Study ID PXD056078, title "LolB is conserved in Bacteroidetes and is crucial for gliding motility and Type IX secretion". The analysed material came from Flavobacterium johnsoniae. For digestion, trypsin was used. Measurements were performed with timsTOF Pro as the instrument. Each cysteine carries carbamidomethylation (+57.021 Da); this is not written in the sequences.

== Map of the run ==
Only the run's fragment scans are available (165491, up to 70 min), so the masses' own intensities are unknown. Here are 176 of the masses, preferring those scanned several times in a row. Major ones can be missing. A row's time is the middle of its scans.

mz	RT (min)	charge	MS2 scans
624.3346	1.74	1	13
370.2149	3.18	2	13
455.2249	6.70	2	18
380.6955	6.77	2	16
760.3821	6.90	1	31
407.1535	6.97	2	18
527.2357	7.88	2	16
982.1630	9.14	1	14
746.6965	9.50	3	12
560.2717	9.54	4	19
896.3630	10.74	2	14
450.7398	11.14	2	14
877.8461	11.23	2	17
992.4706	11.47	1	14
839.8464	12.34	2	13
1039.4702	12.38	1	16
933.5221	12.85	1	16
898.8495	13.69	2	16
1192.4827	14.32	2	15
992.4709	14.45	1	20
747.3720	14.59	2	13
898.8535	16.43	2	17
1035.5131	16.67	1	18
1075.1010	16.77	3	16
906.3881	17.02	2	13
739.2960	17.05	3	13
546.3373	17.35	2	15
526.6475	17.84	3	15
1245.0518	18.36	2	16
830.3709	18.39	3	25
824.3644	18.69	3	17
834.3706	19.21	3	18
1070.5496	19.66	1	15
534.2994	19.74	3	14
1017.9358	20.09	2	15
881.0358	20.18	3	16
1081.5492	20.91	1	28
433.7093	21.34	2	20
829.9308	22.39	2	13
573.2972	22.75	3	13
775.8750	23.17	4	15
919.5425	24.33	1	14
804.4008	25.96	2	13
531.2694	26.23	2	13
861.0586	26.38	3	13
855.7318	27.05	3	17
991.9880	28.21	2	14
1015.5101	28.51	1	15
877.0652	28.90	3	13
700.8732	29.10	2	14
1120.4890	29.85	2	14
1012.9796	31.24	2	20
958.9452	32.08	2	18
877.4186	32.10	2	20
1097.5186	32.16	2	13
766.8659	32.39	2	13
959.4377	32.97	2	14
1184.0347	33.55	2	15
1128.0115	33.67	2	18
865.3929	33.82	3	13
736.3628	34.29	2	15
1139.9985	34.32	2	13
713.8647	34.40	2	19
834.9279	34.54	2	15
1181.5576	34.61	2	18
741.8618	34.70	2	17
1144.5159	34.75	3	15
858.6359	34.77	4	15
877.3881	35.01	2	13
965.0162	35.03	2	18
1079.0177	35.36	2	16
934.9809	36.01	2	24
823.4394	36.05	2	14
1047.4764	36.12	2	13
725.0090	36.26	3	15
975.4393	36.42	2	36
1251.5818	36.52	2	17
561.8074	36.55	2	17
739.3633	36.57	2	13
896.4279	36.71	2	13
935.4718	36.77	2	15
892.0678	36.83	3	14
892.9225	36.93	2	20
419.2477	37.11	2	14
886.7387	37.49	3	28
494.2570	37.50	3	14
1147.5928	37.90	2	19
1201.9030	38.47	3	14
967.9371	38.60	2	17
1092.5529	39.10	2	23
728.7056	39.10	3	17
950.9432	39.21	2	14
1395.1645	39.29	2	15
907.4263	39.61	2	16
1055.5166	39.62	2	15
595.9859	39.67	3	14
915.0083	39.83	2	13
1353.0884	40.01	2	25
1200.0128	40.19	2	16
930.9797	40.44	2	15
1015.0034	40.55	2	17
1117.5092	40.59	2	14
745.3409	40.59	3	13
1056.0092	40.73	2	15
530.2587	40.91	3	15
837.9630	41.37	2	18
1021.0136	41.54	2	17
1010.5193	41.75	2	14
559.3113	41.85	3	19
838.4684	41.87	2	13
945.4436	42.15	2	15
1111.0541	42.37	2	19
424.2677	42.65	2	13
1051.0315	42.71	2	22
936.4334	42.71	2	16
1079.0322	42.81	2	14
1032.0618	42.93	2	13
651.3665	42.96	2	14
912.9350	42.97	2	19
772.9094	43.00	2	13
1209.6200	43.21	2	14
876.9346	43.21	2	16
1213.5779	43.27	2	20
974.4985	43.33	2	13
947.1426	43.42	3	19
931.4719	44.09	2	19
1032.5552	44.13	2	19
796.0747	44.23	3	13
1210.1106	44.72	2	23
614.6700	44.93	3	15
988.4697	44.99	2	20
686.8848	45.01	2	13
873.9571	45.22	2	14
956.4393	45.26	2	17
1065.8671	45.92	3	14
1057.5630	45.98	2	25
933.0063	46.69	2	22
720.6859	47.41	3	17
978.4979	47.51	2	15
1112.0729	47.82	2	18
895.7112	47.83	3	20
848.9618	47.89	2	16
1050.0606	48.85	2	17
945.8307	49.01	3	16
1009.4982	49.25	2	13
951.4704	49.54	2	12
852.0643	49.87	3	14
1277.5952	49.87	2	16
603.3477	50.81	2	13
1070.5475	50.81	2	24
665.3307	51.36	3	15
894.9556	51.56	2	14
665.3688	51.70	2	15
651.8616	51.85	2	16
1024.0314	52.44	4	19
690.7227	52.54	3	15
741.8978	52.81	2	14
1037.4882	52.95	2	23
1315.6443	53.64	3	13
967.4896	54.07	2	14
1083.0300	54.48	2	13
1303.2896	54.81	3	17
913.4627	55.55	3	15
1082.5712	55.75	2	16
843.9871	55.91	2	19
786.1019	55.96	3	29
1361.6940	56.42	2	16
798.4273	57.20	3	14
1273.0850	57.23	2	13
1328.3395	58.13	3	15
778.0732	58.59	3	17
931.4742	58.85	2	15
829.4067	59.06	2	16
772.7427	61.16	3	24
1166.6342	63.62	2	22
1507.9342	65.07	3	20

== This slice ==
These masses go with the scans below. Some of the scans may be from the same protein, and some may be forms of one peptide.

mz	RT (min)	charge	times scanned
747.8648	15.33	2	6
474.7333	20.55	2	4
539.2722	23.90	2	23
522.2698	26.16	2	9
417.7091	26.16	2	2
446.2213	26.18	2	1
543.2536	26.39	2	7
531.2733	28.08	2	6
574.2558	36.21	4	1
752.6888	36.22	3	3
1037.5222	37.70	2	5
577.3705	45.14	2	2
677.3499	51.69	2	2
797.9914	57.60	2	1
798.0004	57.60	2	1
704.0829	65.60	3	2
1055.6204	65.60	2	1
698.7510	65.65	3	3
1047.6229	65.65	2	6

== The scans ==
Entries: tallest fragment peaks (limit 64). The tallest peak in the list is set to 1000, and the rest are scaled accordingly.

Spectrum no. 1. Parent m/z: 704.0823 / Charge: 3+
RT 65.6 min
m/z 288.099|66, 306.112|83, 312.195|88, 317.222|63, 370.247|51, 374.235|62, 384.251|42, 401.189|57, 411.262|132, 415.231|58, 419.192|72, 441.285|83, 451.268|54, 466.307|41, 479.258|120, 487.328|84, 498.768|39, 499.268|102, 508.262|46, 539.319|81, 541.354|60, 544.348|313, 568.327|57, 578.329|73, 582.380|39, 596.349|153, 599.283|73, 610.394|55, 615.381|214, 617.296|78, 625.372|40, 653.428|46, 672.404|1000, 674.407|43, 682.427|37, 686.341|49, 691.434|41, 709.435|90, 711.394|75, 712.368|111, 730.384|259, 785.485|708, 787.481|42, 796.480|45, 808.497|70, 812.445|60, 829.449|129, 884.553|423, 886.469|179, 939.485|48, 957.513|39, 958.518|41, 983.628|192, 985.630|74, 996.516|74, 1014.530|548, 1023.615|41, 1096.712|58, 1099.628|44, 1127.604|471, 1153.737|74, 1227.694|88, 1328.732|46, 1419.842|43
Peak assignments: 672.404 (y8+), 785.485 (y9+), 1014.530 (b11+), 1127.604 (b12+), 884.553 (y10+), 544.348 (y6+), 730.384 (b7+), 615.381 (y7+), 983.628 (y11+), 886.469 (b9+), 411.262 (int. PTLV), 829.449 (b8+), 712.368 (b7-H2O+), 487.328 (y5+), 306.112 (b3+), 539.319 (int. PTLVGA), 617.296 (b6+), 996.516 (b11-H2O+), 1153.737 (y13+), 599.283 (b6-H2O+), 419.192 (b4+), 288.099 (b3-H2O+), 317.222 (y3+), 374.235 (y4+), 1096.712 (y12+), 401.189 (b4-H2O+), 939.485 (b10-H2O+), 958.518 (b10+ 13C), 957.513 (b10+), 682.427 (y16-NH3++)
Top hit: M[+15.9949]GTIPTLVGAGLVVIGAGLGLGK
Estimated confidence: high
Competing matches: none in contention
Source protein: ATP synthase subunit c (atpE, A0A1B2TZ51)

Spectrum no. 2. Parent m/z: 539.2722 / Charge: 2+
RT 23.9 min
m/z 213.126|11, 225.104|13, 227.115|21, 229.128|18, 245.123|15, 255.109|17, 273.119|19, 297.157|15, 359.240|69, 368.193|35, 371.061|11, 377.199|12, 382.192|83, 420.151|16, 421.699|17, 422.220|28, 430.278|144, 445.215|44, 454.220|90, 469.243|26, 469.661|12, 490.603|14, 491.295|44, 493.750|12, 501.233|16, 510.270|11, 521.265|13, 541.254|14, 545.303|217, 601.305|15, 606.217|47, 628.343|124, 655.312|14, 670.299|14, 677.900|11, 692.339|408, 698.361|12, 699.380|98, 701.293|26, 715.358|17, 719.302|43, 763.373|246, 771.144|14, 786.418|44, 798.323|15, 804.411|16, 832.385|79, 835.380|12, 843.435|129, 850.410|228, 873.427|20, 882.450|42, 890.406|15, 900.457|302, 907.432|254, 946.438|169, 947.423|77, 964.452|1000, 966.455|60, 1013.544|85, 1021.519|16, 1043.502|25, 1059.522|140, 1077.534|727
Peak assignments: 964.452 (y10+), 1077.534 (parent+), 692.339 (y6+), 900.457 (y10-CH4SO+), 907.432 (y9+), 763.373 (y7+), 850.410 (y8+), 545.303 (y5+), 946.438 (y10-H2O+), 430.278 (y4+), 843.435 (y9-CH4SO+), 628.343 (y6-CH4SO+), 699.380 (y7-CH4SO+), 454.220 (y9++), 382.192 (y7++), 832.385 (b9+), 947.423 (y10-NH3+), 359.240 (y3+), 445.215 (y9-H2O++), 719.302 (b8+), 368.193 (b5-H2O+), 422.220 (y9-CH4SO++), 469.243 (b6-CH4SO+), 701.293 (b8-H2O+), 273.119 (int. GGSA), 229.128 (y2-NH3+), 297.157 (b4-H2O+), 890.406 (y9-NH3+)
Top hit: IGGSAM[+15.9949]DAIAR
Estimated confidence: high
Competing matches: none in contention
Source protein: ATP synthase subunit c (atpE, A0A1B2TZ51)

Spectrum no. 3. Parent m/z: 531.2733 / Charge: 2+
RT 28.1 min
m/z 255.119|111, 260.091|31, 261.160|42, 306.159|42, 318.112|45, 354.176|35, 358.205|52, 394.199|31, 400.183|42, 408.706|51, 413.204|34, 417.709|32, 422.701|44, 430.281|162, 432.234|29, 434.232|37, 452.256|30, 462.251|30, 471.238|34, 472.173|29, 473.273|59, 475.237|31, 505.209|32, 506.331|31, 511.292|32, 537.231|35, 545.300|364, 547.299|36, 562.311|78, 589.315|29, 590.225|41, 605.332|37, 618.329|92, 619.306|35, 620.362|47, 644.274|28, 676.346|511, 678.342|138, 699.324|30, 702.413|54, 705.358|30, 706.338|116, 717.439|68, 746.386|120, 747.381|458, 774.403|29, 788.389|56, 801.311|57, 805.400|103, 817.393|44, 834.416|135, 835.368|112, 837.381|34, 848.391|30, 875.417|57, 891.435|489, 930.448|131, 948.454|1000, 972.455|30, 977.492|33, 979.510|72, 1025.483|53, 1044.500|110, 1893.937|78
Compared with scan 2, this peptide measures about 16.00 Da lighter. The peaks in common include scan 2's y4+ and y5+. Moved by the same mass: that scan's y6+ to 676.346, y7+ to 747.381, y8+ to 834.416, y9+ to 891.435, y10+ to 948.454.
Peak assignments: 948.454 (y10+), 676.346 (y6+), 891.435 (y9+), 747.381 (y7+), 545.300 (y5+), 430.281 (y4+), 834.416 (y8+), 930.448 (y10-H2O+), 408.706 (y8-H2O++), 318.112 (int. AMD), 817.393 (y8-NH3+), 417.709 (y8++)
Top hit: IGGSAMDAIAR
Estimated confidence: high
Competing matches: none in contention
Source protein: ATP synthase subunit c (atpE, A0A1B2TZ51)

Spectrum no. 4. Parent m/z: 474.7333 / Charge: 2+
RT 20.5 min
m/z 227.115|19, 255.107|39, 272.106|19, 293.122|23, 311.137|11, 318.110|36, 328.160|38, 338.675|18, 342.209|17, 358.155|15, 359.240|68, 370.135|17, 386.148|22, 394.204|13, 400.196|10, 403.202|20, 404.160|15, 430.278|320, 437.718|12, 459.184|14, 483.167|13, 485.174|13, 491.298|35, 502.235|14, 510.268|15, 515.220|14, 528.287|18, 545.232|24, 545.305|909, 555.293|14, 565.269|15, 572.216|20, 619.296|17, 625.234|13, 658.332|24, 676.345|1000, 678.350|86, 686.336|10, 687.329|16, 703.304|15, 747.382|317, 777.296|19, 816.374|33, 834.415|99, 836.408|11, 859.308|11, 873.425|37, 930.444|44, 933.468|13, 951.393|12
Compared with scan 3, the neutral mass is about 113.08 Da lighter. Shared peaks include scan 3's y4+, y5+, y6+, y7+ and y8+.
Peak assignments: 676.345 (y6+), 545.305 (y5+), 430.278 (y4+), 747.382 (y7+), 834.415 (y8+), 359.240 (y3+), 255.107 (b4-H2O+), 873.425 (y9-H2O+), 318.110 (int. AMD), 658.332 (y6-H2O+), 386.148 (b5-H2O+), 572.216 (b7-H2O+), 338.675 (y6++), 404.160 (b5+), 703.304 (b8+)
Top hit: GGSAMDAIAR
Estimated confidence: high
Competing matches: none in contention
Source protein: ATP synthase subunit c (atpE, A0A1B2TZ51)

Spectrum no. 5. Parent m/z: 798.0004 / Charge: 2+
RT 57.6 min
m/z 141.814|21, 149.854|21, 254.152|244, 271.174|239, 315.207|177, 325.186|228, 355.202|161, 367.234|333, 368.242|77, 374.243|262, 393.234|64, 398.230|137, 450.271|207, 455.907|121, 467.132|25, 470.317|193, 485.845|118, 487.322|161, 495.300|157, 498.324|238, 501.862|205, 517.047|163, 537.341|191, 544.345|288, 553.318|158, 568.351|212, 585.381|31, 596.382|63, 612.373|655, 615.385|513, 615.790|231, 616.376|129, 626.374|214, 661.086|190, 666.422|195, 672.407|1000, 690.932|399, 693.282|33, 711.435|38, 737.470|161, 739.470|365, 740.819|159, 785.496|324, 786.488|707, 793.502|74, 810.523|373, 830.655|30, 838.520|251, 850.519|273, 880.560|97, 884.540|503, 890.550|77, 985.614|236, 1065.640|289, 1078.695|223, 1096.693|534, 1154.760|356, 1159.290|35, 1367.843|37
Compared with scan 1, this peptide measures about 515.24 Da lighter. Shared peaks include that scan's y4+, y5+, y6+, y7+, y8+, y9+, y10+ and y12+. Shifted by that mass: scan 1's b12+ to 612.373 (b7+ here).
Peak assignments: 672.407 (y8+), 612.373 (b7+), 1096.693 (y12+), 615.385 (y7+), 884.540 (y10+), 690.932 (y16++), 810.523 (b9+), 785.496 (y9+), 544.345 (y6+), 374.243 (y4+), 487.322 (y5+), 711.435 (b8+)
Top hit: TLVGAGLVVIGAGLGLGK
Estimated confidence: high
Competing matches: none in contention
Source protein: ATP synthase subunit c (atpE, A0A1B2TZ51)

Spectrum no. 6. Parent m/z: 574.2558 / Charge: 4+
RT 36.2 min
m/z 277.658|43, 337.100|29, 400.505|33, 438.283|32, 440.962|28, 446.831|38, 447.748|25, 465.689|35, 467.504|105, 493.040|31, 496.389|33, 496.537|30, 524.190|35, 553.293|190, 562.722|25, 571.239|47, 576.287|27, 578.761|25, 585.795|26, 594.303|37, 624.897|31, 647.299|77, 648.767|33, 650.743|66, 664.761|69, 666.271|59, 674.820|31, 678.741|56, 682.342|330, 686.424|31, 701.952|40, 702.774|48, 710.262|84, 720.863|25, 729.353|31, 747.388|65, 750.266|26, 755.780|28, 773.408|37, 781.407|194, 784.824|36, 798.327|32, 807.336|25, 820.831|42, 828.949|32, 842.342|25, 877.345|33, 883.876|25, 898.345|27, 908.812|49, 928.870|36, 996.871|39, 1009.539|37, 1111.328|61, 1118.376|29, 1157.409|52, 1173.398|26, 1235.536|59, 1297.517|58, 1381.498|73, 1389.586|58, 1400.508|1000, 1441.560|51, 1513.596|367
Peak assignments: 1400.508 (b12+), 1513.596 (b13+), 682.342 (y5+), 781.407 (y6+), 553.293 (y4+), 1157.409 (b10+), 1009.539 (y8+), 447.748 (y7++)
Top hit: TSQNSELNNMQDLVEDYKK and a potassium ion in place of a proton (+37.956 Da), position not fixed by the fragments
Estimated confidence: low
Competing matches: none in contention
Source protein: Keratin, type II cytoskeletal 2 epidermal (KRT2, P35908, Homo sapiens) (or a close relative), a common contaminant, if the peptide is right

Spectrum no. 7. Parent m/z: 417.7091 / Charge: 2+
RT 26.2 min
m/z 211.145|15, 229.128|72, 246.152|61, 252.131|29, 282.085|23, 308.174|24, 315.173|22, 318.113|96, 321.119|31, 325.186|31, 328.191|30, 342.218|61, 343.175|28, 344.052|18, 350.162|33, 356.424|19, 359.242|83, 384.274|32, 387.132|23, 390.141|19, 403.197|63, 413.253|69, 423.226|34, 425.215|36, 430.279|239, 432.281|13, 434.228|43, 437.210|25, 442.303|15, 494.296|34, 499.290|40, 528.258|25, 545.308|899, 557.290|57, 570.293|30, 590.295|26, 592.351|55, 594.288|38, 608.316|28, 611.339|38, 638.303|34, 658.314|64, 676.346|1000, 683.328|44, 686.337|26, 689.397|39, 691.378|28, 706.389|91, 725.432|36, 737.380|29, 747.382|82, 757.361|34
Relative to scan 4, this peptide measures about 114.05 Da lighter. The peaks in common include that scan's y3+, y4+, y5+, y6+ and y7+.
Peak assignments: 676.346 (y6+), 545.308 (y5+), 430.279 (y4+), 318.113 (int. AMD), 359.242 (y3+), 747.382 (y7+), 229.128 (y2-NH3+), 413.253 (y4-NH3+), 246.152 (y2+), 342.218 (y3-NH3+), 387.132 (b4-H2O+)
Top hit: SAMDAIAR
Estimated confidence: high
Competing matches: none in contention
Source protein: ATP synthase subunit c (atpE, A0A1B2TZ51)

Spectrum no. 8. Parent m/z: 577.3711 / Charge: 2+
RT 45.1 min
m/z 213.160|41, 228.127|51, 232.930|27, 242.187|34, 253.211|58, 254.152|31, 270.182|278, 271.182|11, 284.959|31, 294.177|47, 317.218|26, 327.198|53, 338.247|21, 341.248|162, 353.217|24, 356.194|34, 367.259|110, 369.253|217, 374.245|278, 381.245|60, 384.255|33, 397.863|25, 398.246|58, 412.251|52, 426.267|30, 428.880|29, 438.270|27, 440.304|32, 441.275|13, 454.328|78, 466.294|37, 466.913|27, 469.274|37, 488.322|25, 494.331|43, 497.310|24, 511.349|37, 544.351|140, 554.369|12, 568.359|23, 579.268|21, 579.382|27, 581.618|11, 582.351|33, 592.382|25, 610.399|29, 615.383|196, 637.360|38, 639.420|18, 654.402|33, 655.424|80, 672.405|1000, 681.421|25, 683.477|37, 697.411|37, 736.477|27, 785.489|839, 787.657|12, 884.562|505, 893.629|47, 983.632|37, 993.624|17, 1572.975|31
Against scan 5, this peptide measures about 441.26 Da lighter. The peaks in common include that scan's y4+, y6+, y7+, y8+ and y9+. Moved by the same mass: scan 5's b8+ to 270.182 (b3+ here).
Peak assignments: 672.405 (y8+), 785.489 (y9+), 884.562 (y10+), 270.182 (b3+), 374.245 (y4+), 369.253 (b4+), 615.383 (y7+), 544.351 (y6+), 213.160 (int. LV), 983.632 (y11+), 242.187 (a3+), 610.399 (b7+), 317.218 (y3+), 592.382 (b7-H2O+), 568.359 (parent-H2O++)
Top hit: GLVVIGAGLGLGK
Estimated confidence: high
Competing matches: none in contention
Source protein: ATP synthase subunit c (atpE, A0A1B2TZ51)

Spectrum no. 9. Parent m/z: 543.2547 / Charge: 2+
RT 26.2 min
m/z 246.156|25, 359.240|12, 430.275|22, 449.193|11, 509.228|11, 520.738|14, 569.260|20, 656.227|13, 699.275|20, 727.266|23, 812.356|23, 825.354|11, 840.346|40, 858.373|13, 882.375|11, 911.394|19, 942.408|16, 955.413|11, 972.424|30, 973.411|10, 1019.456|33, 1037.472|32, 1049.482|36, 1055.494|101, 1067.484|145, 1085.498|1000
Peak assignments: 1085.498 (parent+), 840.346 (b9+), 972.424 (y10+), 246.156 (y2+), 812.356 (a9+), 727.266 (b8+), 430.275 (y4+), 569.260 (y5+), 699.275 (a8+), 911.394 (b10+), 656.227 (b7+), 858.373 (y8+), 359.240 (y3+), 449.193 (y9-H2O++)
Top hit: IGGSAMDAIAR with an aluminium ion in place of three protons (+23.958 Da) (unlocalised)
Estimated confidence: low
Competing matches: none in contention
Source protein: ATP synthase subunit c (atpE, A0A1B2TZ51), if the peptide is right

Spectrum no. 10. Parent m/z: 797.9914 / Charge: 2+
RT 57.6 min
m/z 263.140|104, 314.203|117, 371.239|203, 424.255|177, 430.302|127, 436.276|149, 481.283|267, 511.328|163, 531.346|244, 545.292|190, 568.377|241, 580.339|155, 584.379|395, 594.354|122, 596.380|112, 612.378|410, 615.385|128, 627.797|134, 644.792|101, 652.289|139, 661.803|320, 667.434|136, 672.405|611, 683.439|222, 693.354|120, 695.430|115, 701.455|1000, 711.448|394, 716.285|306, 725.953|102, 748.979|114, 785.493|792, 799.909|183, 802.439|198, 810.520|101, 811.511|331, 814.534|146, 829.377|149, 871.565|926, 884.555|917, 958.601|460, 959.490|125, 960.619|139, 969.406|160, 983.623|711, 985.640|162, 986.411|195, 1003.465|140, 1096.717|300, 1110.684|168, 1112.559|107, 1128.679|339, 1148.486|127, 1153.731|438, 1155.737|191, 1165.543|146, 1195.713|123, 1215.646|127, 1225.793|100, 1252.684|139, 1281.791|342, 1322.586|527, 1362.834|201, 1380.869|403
Same precursor as scan 5 and at about the same time. Shared peaks include scan 5's b7+, b8+, b9+, y7+, y8+, y9+, y10+ and y12+.
Peak assignments: 884.555 (y10+), 785.493 (y9+), 983.623 (y11+), 672.405 (y8+), 1153.731 (y13+), 612.378 (b7+), 1380.869 (y16+), 584.379 (a7+), 711.448 (b8+), 1281.791 (y15+), 1096.717 (y12+), 481.283 (b6-H2O+), 424.255 (b5-H2O+), 615.385 (y7+), 594.354 (b7-H2O+), 314.203 (b3+), 810.520 (b9+)
Top hit: TLVGAGLVVIGAGLGLGK
Estimated confidence: fairly high
Competing matches: none in contention
Source protein: ATP synthase subunit c (atpE, A0A1B2TZ51)

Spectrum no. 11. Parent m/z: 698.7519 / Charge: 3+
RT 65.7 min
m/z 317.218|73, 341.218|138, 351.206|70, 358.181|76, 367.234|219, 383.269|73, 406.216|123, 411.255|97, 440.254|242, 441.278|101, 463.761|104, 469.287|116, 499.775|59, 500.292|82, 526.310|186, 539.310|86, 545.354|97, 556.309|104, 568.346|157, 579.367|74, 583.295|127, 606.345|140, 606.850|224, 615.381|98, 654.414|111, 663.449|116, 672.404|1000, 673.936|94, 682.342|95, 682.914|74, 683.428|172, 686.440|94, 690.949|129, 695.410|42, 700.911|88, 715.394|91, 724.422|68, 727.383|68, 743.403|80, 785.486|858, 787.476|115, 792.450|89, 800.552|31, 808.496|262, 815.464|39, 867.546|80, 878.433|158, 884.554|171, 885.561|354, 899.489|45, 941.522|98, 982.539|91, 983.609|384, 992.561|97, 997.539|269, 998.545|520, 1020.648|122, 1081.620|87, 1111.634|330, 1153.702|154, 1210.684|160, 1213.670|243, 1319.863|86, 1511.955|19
Against scan 1, the neutral mass is about 15.99 Da lighter. The peaks in common include that scan's y3+, y7+, y8+, y9+ and y10+.
Peak assignments: 672.404 (y8+), 785.486 (y9+), 884.554 (y10+), 1210.684 (b13+), 341.218 (int. LVGA), 583.295 (b6-H2O+), 615.381 (y7+), 317.218 (y3+)
Top hit: MGTIPTLVGAGLVVIGAGLGLGK
Estimated confidence: fairly high
Competing matches: none in contention
Source protein: ATP synthase subunit c (atpE, A0A1B2TZ51)

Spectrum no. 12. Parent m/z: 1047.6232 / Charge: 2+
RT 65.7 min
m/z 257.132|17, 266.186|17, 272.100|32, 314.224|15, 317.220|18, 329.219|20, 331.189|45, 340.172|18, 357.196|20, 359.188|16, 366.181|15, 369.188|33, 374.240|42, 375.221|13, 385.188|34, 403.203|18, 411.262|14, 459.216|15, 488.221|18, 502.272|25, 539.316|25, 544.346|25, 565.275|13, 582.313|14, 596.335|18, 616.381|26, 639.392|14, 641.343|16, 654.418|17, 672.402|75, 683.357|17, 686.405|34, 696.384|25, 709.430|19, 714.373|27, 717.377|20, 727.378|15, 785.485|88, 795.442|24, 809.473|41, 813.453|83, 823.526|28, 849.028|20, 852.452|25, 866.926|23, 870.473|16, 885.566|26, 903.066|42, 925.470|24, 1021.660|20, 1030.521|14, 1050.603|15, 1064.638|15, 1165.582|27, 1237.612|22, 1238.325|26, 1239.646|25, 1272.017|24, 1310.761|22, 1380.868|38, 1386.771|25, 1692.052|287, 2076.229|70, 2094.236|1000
Same neutral mass as scan 11, in a different charge state and at about the same time. Shared peaks include that scan's y3+, y8+ and y9+.
Peak assignments: 2094.236 (parent+), 1692.052 (y19+), 785.485 (y9+), 813.453 (b8+), 672.402 (y8+), 374.240 (y4+), 903.066 (y20++), 1380.868 (y16+), 385.188 (b4-H2O+), 714.373 (b7+), 852.452 (b9-H2O+), 544.346 (y6+), 696.384 (b7-H2O+), 539.316 (int. PTLVGA), 795.442 (b8-H2O+), 403.203 (b4+), 317.220 (y3+), 870.473 (b9+), 411.262 (int. PTLV)
Top hit: MGTIPTLVGAGLVVIGAGLGLGK
Estimated confidence: fairly high
Competing matches: none in contention
Source protein: ATP synthase subunit c (atpE, A0A1B2TZ51)

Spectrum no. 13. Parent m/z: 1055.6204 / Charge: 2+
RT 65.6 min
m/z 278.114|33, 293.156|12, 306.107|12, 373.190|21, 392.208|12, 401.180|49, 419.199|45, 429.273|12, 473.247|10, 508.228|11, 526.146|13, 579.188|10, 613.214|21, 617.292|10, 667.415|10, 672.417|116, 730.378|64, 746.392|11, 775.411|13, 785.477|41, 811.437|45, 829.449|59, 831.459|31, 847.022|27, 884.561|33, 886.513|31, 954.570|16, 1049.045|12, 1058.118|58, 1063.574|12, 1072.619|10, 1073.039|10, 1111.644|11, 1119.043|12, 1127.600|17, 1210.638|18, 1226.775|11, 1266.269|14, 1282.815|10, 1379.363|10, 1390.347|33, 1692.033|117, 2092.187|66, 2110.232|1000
Same neutral mass as scan 1, at another charge and at about the same time. Recurring here: that scan's b4+, b6+, b7+, b8+, b12+, y8+, y9+ and y10+.
Peak assignments: 2110.232 (parent+), 1692.033 (y19+), 672.417 (y8+), 730.378 (b7+), 829.449 (b8+), 401.180 (b4-H2O+), 419.199 (b4+), 811.437 (b8-H2O+), 785.477 (y9+), 884.561 (y10+), 278.114 (a3+), 1127.600 (b12+), 306.107 (b3+), 617.292 (b6+)
Top hit: M[+15.9949]GTIPTLVGAGLVVIGAGLGLGK
Estimated confidence: fairly high
Competing matches: none in contention
Source protein: ATP synthase subunit c (atpE, A0A1B2TZ51)

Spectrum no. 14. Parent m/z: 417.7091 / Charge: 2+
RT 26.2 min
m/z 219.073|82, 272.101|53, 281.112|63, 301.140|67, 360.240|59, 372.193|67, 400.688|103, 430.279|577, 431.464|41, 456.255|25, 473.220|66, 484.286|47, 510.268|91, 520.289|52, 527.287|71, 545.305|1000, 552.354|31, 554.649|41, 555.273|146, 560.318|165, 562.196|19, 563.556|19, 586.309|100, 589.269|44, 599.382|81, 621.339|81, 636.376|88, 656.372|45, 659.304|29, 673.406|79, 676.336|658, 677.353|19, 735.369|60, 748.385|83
Same precursor as scan 7 and at about the same time. Shared peaks include scan 7's y4+, y5+ and y6+.
Peak assignments: 545.305 (y5+), 676.336 (y6+), 430.279 (y4+), 527.287 (y5-H2O+), 272.101 (b3-H2O+), 589.269 (b6+)
Top hit: SAMDAIAR
Estimated confidence: fairly high
Competing matches: none in contention
Source protein: ATP synthase subunit c (atpE, A0A1B2TZ51)

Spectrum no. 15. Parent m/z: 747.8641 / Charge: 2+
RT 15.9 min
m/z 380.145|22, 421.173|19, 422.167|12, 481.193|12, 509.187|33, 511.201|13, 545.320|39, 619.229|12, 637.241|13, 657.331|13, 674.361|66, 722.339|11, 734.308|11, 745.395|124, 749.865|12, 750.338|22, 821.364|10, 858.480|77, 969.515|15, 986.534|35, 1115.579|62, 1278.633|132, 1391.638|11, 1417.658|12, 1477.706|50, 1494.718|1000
Peak assignments: no ion series assigned
Top hit: not identified
A peptide near this m/z would explain some peaks: SQYEQLAEQNRK/2 at m/z 747.37, with 674.361 (y5+), 745.395 (y6+), 858.480 (y7+), 986.534 (y8+), 1115.579 (y9+)

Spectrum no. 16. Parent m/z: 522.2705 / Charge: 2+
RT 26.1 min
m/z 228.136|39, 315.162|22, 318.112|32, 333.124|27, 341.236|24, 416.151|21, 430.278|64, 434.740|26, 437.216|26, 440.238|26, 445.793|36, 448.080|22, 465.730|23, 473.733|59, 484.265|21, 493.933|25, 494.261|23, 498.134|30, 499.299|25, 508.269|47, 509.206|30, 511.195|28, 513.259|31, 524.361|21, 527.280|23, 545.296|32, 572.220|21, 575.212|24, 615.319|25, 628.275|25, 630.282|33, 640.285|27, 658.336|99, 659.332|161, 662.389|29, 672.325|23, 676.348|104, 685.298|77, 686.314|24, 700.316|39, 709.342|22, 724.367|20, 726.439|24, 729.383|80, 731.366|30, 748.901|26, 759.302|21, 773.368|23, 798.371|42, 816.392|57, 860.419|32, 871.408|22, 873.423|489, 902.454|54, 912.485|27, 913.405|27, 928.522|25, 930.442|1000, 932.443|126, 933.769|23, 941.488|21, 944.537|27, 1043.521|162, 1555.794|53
Peak assignments: no ion series assigned
Top hit: not identified

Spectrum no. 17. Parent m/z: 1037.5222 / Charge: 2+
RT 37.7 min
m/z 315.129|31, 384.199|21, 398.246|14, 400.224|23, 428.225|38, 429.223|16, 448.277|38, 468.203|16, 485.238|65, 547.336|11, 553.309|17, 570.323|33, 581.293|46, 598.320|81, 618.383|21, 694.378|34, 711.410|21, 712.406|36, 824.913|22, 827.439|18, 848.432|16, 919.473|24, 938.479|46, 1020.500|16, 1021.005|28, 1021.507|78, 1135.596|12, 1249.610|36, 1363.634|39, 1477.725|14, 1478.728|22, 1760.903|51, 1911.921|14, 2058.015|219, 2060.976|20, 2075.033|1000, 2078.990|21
Peak assignments: no ion series assigned
Top hit: no peptide assigned

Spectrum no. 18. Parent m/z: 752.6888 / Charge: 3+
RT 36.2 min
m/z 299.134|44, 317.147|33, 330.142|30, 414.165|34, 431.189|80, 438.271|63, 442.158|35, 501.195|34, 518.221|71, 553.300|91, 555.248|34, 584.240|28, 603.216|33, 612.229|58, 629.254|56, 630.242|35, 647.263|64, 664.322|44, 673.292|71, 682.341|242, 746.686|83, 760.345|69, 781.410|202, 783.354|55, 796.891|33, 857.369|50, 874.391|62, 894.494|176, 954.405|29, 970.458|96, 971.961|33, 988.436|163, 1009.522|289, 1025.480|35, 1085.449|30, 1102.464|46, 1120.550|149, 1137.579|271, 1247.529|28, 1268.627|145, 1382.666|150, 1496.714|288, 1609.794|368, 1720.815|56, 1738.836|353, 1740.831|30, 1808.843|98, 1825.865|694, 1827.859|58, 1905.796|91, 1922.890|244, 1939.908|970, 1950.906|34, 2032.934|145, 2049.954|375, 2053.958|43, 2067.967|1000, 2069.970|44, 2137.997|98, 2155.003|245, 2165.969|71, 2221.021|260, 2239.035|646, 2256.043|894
Peak assignments: 2067.967 (y17+), 1939.908 (y16+), 2256.043 (parent+), 1825.865 (y15+), 2049.954 (y17-H2O+), 1609.794 (y13+), 1738.836 (y14+), 1009.522 (y8+), 1496.714 (y12+), 1137.579 (y9+), 2155.003 (y18+), 1922.890 (y16-NH3+), 682.341 (y5+), 781.410 (y6+), 894.494 (y7+), 988.436 (b9+), 1382.666 (y11+), 1120.550 (y9-NH3+), 1268.627 (y10+), 1808.843 (y15-NH3+), 970.458 (y16++), 553.300 (y4+), 746.686 (parent-H2O+++), 431.189 (b4+), 518.221 (b5+), 760.345 (b7+), 647.263 (b6+), 438.271 (y3+), 874.391 (b8+), 629.254 (b6-H2O+), 1720.815 (y14-H2O+), 857.369 (b8-NH3+), 299.134 (b3-H2O+), 1025.480 (y17-H2O++), 630.242 (b6-NH3+), 501.195 (b5-NH3+), 414.165 (b4-NH3+), 796.891 (y13-NH3++), 317.147 (b3+), 330.142 (int. SQN), 1247.529 (b11+)
Top hit: TSQNSELNNMQDLVEDYKK
Estimated confidence: high
Competing matches: none in contention
Source protein: Keratin, type II cytoskeletal 2 epidermal (KRT2, P35908, Homo sapiens) (or a close relative), a common contaminant

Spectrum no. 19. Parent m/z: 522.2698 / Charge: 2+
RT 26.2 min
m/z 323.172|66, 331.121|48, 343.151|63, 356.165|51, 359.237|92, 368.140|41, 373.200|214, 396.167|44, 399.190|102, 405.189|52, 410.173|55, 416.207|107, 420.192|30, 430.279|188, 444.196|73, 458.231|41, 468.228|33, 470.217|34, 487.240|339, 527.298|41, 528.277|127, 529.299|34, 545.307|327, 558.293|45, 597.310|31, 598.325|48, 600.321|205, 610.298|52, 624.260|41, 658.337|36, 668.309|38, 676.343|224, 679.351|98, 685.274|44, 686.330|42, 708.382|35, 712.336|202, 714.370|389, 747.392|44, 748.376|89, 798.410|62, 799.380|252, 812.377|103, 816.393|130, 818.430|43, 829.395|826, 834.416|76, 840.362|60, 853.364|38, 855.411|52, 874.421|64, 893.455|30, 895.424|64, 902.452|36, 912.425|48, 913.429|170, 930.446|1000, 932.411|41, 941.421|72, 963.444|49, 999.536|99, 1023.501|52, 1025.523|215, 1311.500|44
Relative to scan 3, the neutral mass is about 18.01 Da lighter. The peaks in common include that scan's y4+, y5+, y6+ and y7+. Shifted by that mass: that scan's y8+ to 816.393, y10+ to 930.446.
Peak assignments: 930.446 (y10+), 545.307 (y5+), 799.380 (y8-NH3+), 676.343 (y6+), 430.279 (y4+), 913.429 (y10-NH3+), 816.393 (y8+), 528.277 (y5-NH3+), 359.237 (y3+), 855.411 (y9-H2O+), 912.425 (y10-H2O+), 747.392 (y7+), 527.298 (y5-H2O+), 658.337 (y6-H2O+)
Top hit: IGGS[-18.0106]AMDAIAR
Estimated confidence: fairly high
Competing matches: none in contention
Source protein: ATP synthase subunit c (atpE, A0A1B2TZ51)

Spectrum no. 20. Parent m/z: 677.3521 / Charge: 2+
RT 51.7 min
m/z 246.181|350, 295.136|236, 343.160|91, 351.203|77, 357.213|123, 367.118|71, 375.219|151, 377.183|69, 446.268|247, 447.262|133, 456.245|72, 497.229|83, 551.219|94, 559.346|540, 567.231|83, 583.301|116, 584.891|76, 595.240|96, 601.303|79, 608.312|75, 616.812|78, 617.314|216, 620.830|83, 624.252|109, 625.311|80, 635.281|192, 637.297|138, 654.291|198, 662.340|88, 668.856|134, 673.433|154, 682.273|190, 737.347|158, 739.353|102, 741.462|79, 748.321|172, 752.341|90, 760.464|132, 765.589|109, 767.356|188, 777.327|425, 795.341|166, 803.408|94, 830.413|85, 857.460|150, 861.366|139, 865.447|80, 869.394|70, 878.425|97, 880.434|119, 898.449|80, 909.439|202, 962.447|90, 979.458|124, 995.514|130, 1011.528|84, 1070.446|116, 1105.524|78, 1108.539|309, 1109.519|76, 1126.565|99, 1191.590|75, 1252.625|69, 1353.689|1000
Peak assignments: 1353.689 (parent+), 559.346 (y5+), 777.327 (b7-H2O+), 246.181 (y2+), 1108.539 (y10-H2O+), 446.268 (y4+), 682.273 (b6+), 767.356 (a7+), 795.341 (b7+), 375.219 (y3+), 979.458 (b9+), 357.213 (y3-H2O+), 880.434 (y8-H2O+), 1126.565 (y10+), 595.240 (b5+), 343.160 (b3+), 962.447 (b9-NH3+), 1011.528 (y9+), 567.231 (a5+), 898.449 (y8+), 741.462 (y7-H2O+), 1109.519 (y10-NH3+), 456.245 (b4+)
Top hit: NLDLDSIIAEVK with an aluminium ion in place of three protons (+23.958 Da) (unlocalised)
Estimated confidence: fairly high
Competing matches: none in contention
Source protein: Keratin, type II cytoskeletal 2 epidermal (KRT2, P35908, Homo sapiens) (or a close relative), a common contaminant

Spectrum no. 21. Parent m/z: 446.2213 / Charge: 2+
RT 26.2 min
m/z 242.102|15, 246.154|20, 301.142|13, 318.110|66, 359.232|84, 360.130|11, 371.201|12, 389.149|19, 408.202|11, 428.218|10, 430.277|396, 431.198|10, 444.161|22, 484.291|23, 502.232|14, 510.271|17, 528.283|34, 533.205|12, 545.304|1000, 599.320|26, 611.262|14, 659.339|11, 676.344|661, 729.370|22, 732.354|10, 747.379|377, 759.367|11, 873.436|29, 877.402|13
Against scan 4, this peptide measures about 57.02 Da lighter. Recurring here: scan 4's y4+, y5+, y6+ and y7+.
Peak assignments: 545.304 (y5+), 676.344 (y6+), 430.277 (y4+), 747.379 (y7+), 318.110 (int. AMD), 528.283 (y5-NH3+), 729.370 (y7-H2O+), 246.154 (y2+), 389.149 (int. AMDA), 533.205 (b6+), 431.198 (int. MDAI)
Top hit: GSAMDAIAR
Estimated confidence: high
Competing matches: none in contention
Source protein: ATP synthase subunit c (atpE, A0A1B2TZ51)

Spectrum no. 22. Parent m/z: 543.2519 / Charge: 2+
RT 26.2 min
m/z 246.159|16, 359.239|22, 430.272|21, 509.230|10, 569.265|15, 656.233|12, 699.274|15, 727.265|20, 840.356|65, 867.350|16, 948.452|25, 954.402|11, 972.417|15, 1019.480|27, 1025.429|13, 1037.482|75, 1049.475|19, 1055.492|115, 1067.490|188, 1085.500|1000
Peak assignments: 1085.500 (parent+), 840.356 (b9+), 359.239 (y3+), 430.272 (y4+), 727.265 (b8+), 246.159 (y2+), 699.274 (a8+), 972.417 (y10+), 569.265 (y5+), 656.233 (b7+), 954.402 (y10-H2O+)
Top hit: IGGSAMDAIAR and an aluminium ion in place of three protons (+23.958 Da), position not fixed by the fragments
Estimated confidence: low
Competing matches: none in contention
Source protein: ATP synthase subunit c (atpE, A0A1B2TZ51), if the peptide is right

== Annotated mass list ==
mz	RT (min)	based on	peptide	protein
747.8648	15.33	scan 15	not assigned	-
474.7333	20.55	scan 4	GGSAMDAIAR	atpE
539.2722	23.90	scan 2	IGGSAM[+15.9949]DAIAR	atpE
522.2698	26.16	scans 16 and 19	IGGS[-18.0106]AMDAIAR	atpE
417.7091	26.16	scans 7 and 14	SAMDAIAR	atpE
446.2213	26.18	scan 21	GSAMDAIAR	atpE
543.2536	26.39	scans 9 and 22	IGGSAMDAIAR, carrying an aluminium ion in place of three protons (+23.958 Da) at an undetermined site (only a guess)	atpE, if the peptide is right
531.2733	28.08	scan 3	IGGSAMDAIAR	atpE
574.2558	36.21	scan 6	TSQNSELNNMQDLVEDYKK + a potassium ion in place of a proton (+37.956 Da) (site open) (only a guess)	KRT2 of Homo sapiens (or a close relative), a contaminant, if the peptide is right
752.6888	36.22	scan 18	TSQNSELNNMQDLVEDYKK	KRT2 of Homo sapiens (or a close relative), a contaminant
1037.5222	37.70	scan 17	not assigned	-
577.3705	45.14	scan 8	GLVVIGAGLGLGK	atpE
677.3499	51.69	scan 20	NLDLDSIIAEVK + an aluminium ion in place of three protons (+23.958 Da) (site open)	KRT2 of Homo sapiens (or a close relative), a contaminant
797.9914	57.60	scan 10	TLVGAGLVVIGAGLGLGK	atpE
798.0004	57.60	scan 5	TLVGAGLVVIGAGLGLGK	atpE
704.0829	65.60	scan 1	M[+15.9949]GTIPTLVGAGLVVIGAGLGLGK	atpE
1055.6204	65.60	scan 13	M[+15.9949]GTIPTLVGAGLVVIGAGLGLGK	atpE
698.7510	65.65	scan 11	MGTIPTLVGAGLVVIGAGLGLGK	atpE
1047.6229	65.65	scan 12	MGTIPTLVGAGLVVIGAGLGLGK	atpE

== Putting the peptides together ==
- Scans 1, 2, 3, 4, 5, 7, 8, 10, 11, 12, 13, 14, 19 and 21: 7 peptides of ATP synthase subunit c (atpE, A0A1B2TZ51). These scans cover residues 1-34 of its 65 residues. Scans 9 and 22 may belong here too.
- Scans 18 and 20: 2 peptides of Keratin, type II cytoskeletal 2 epidermal (KRT2, P35908, Homo sapiens), a common contaminant. These scans cover residues 248-266 and 342-353 of its 639 residues. Scan 6 may belong here too.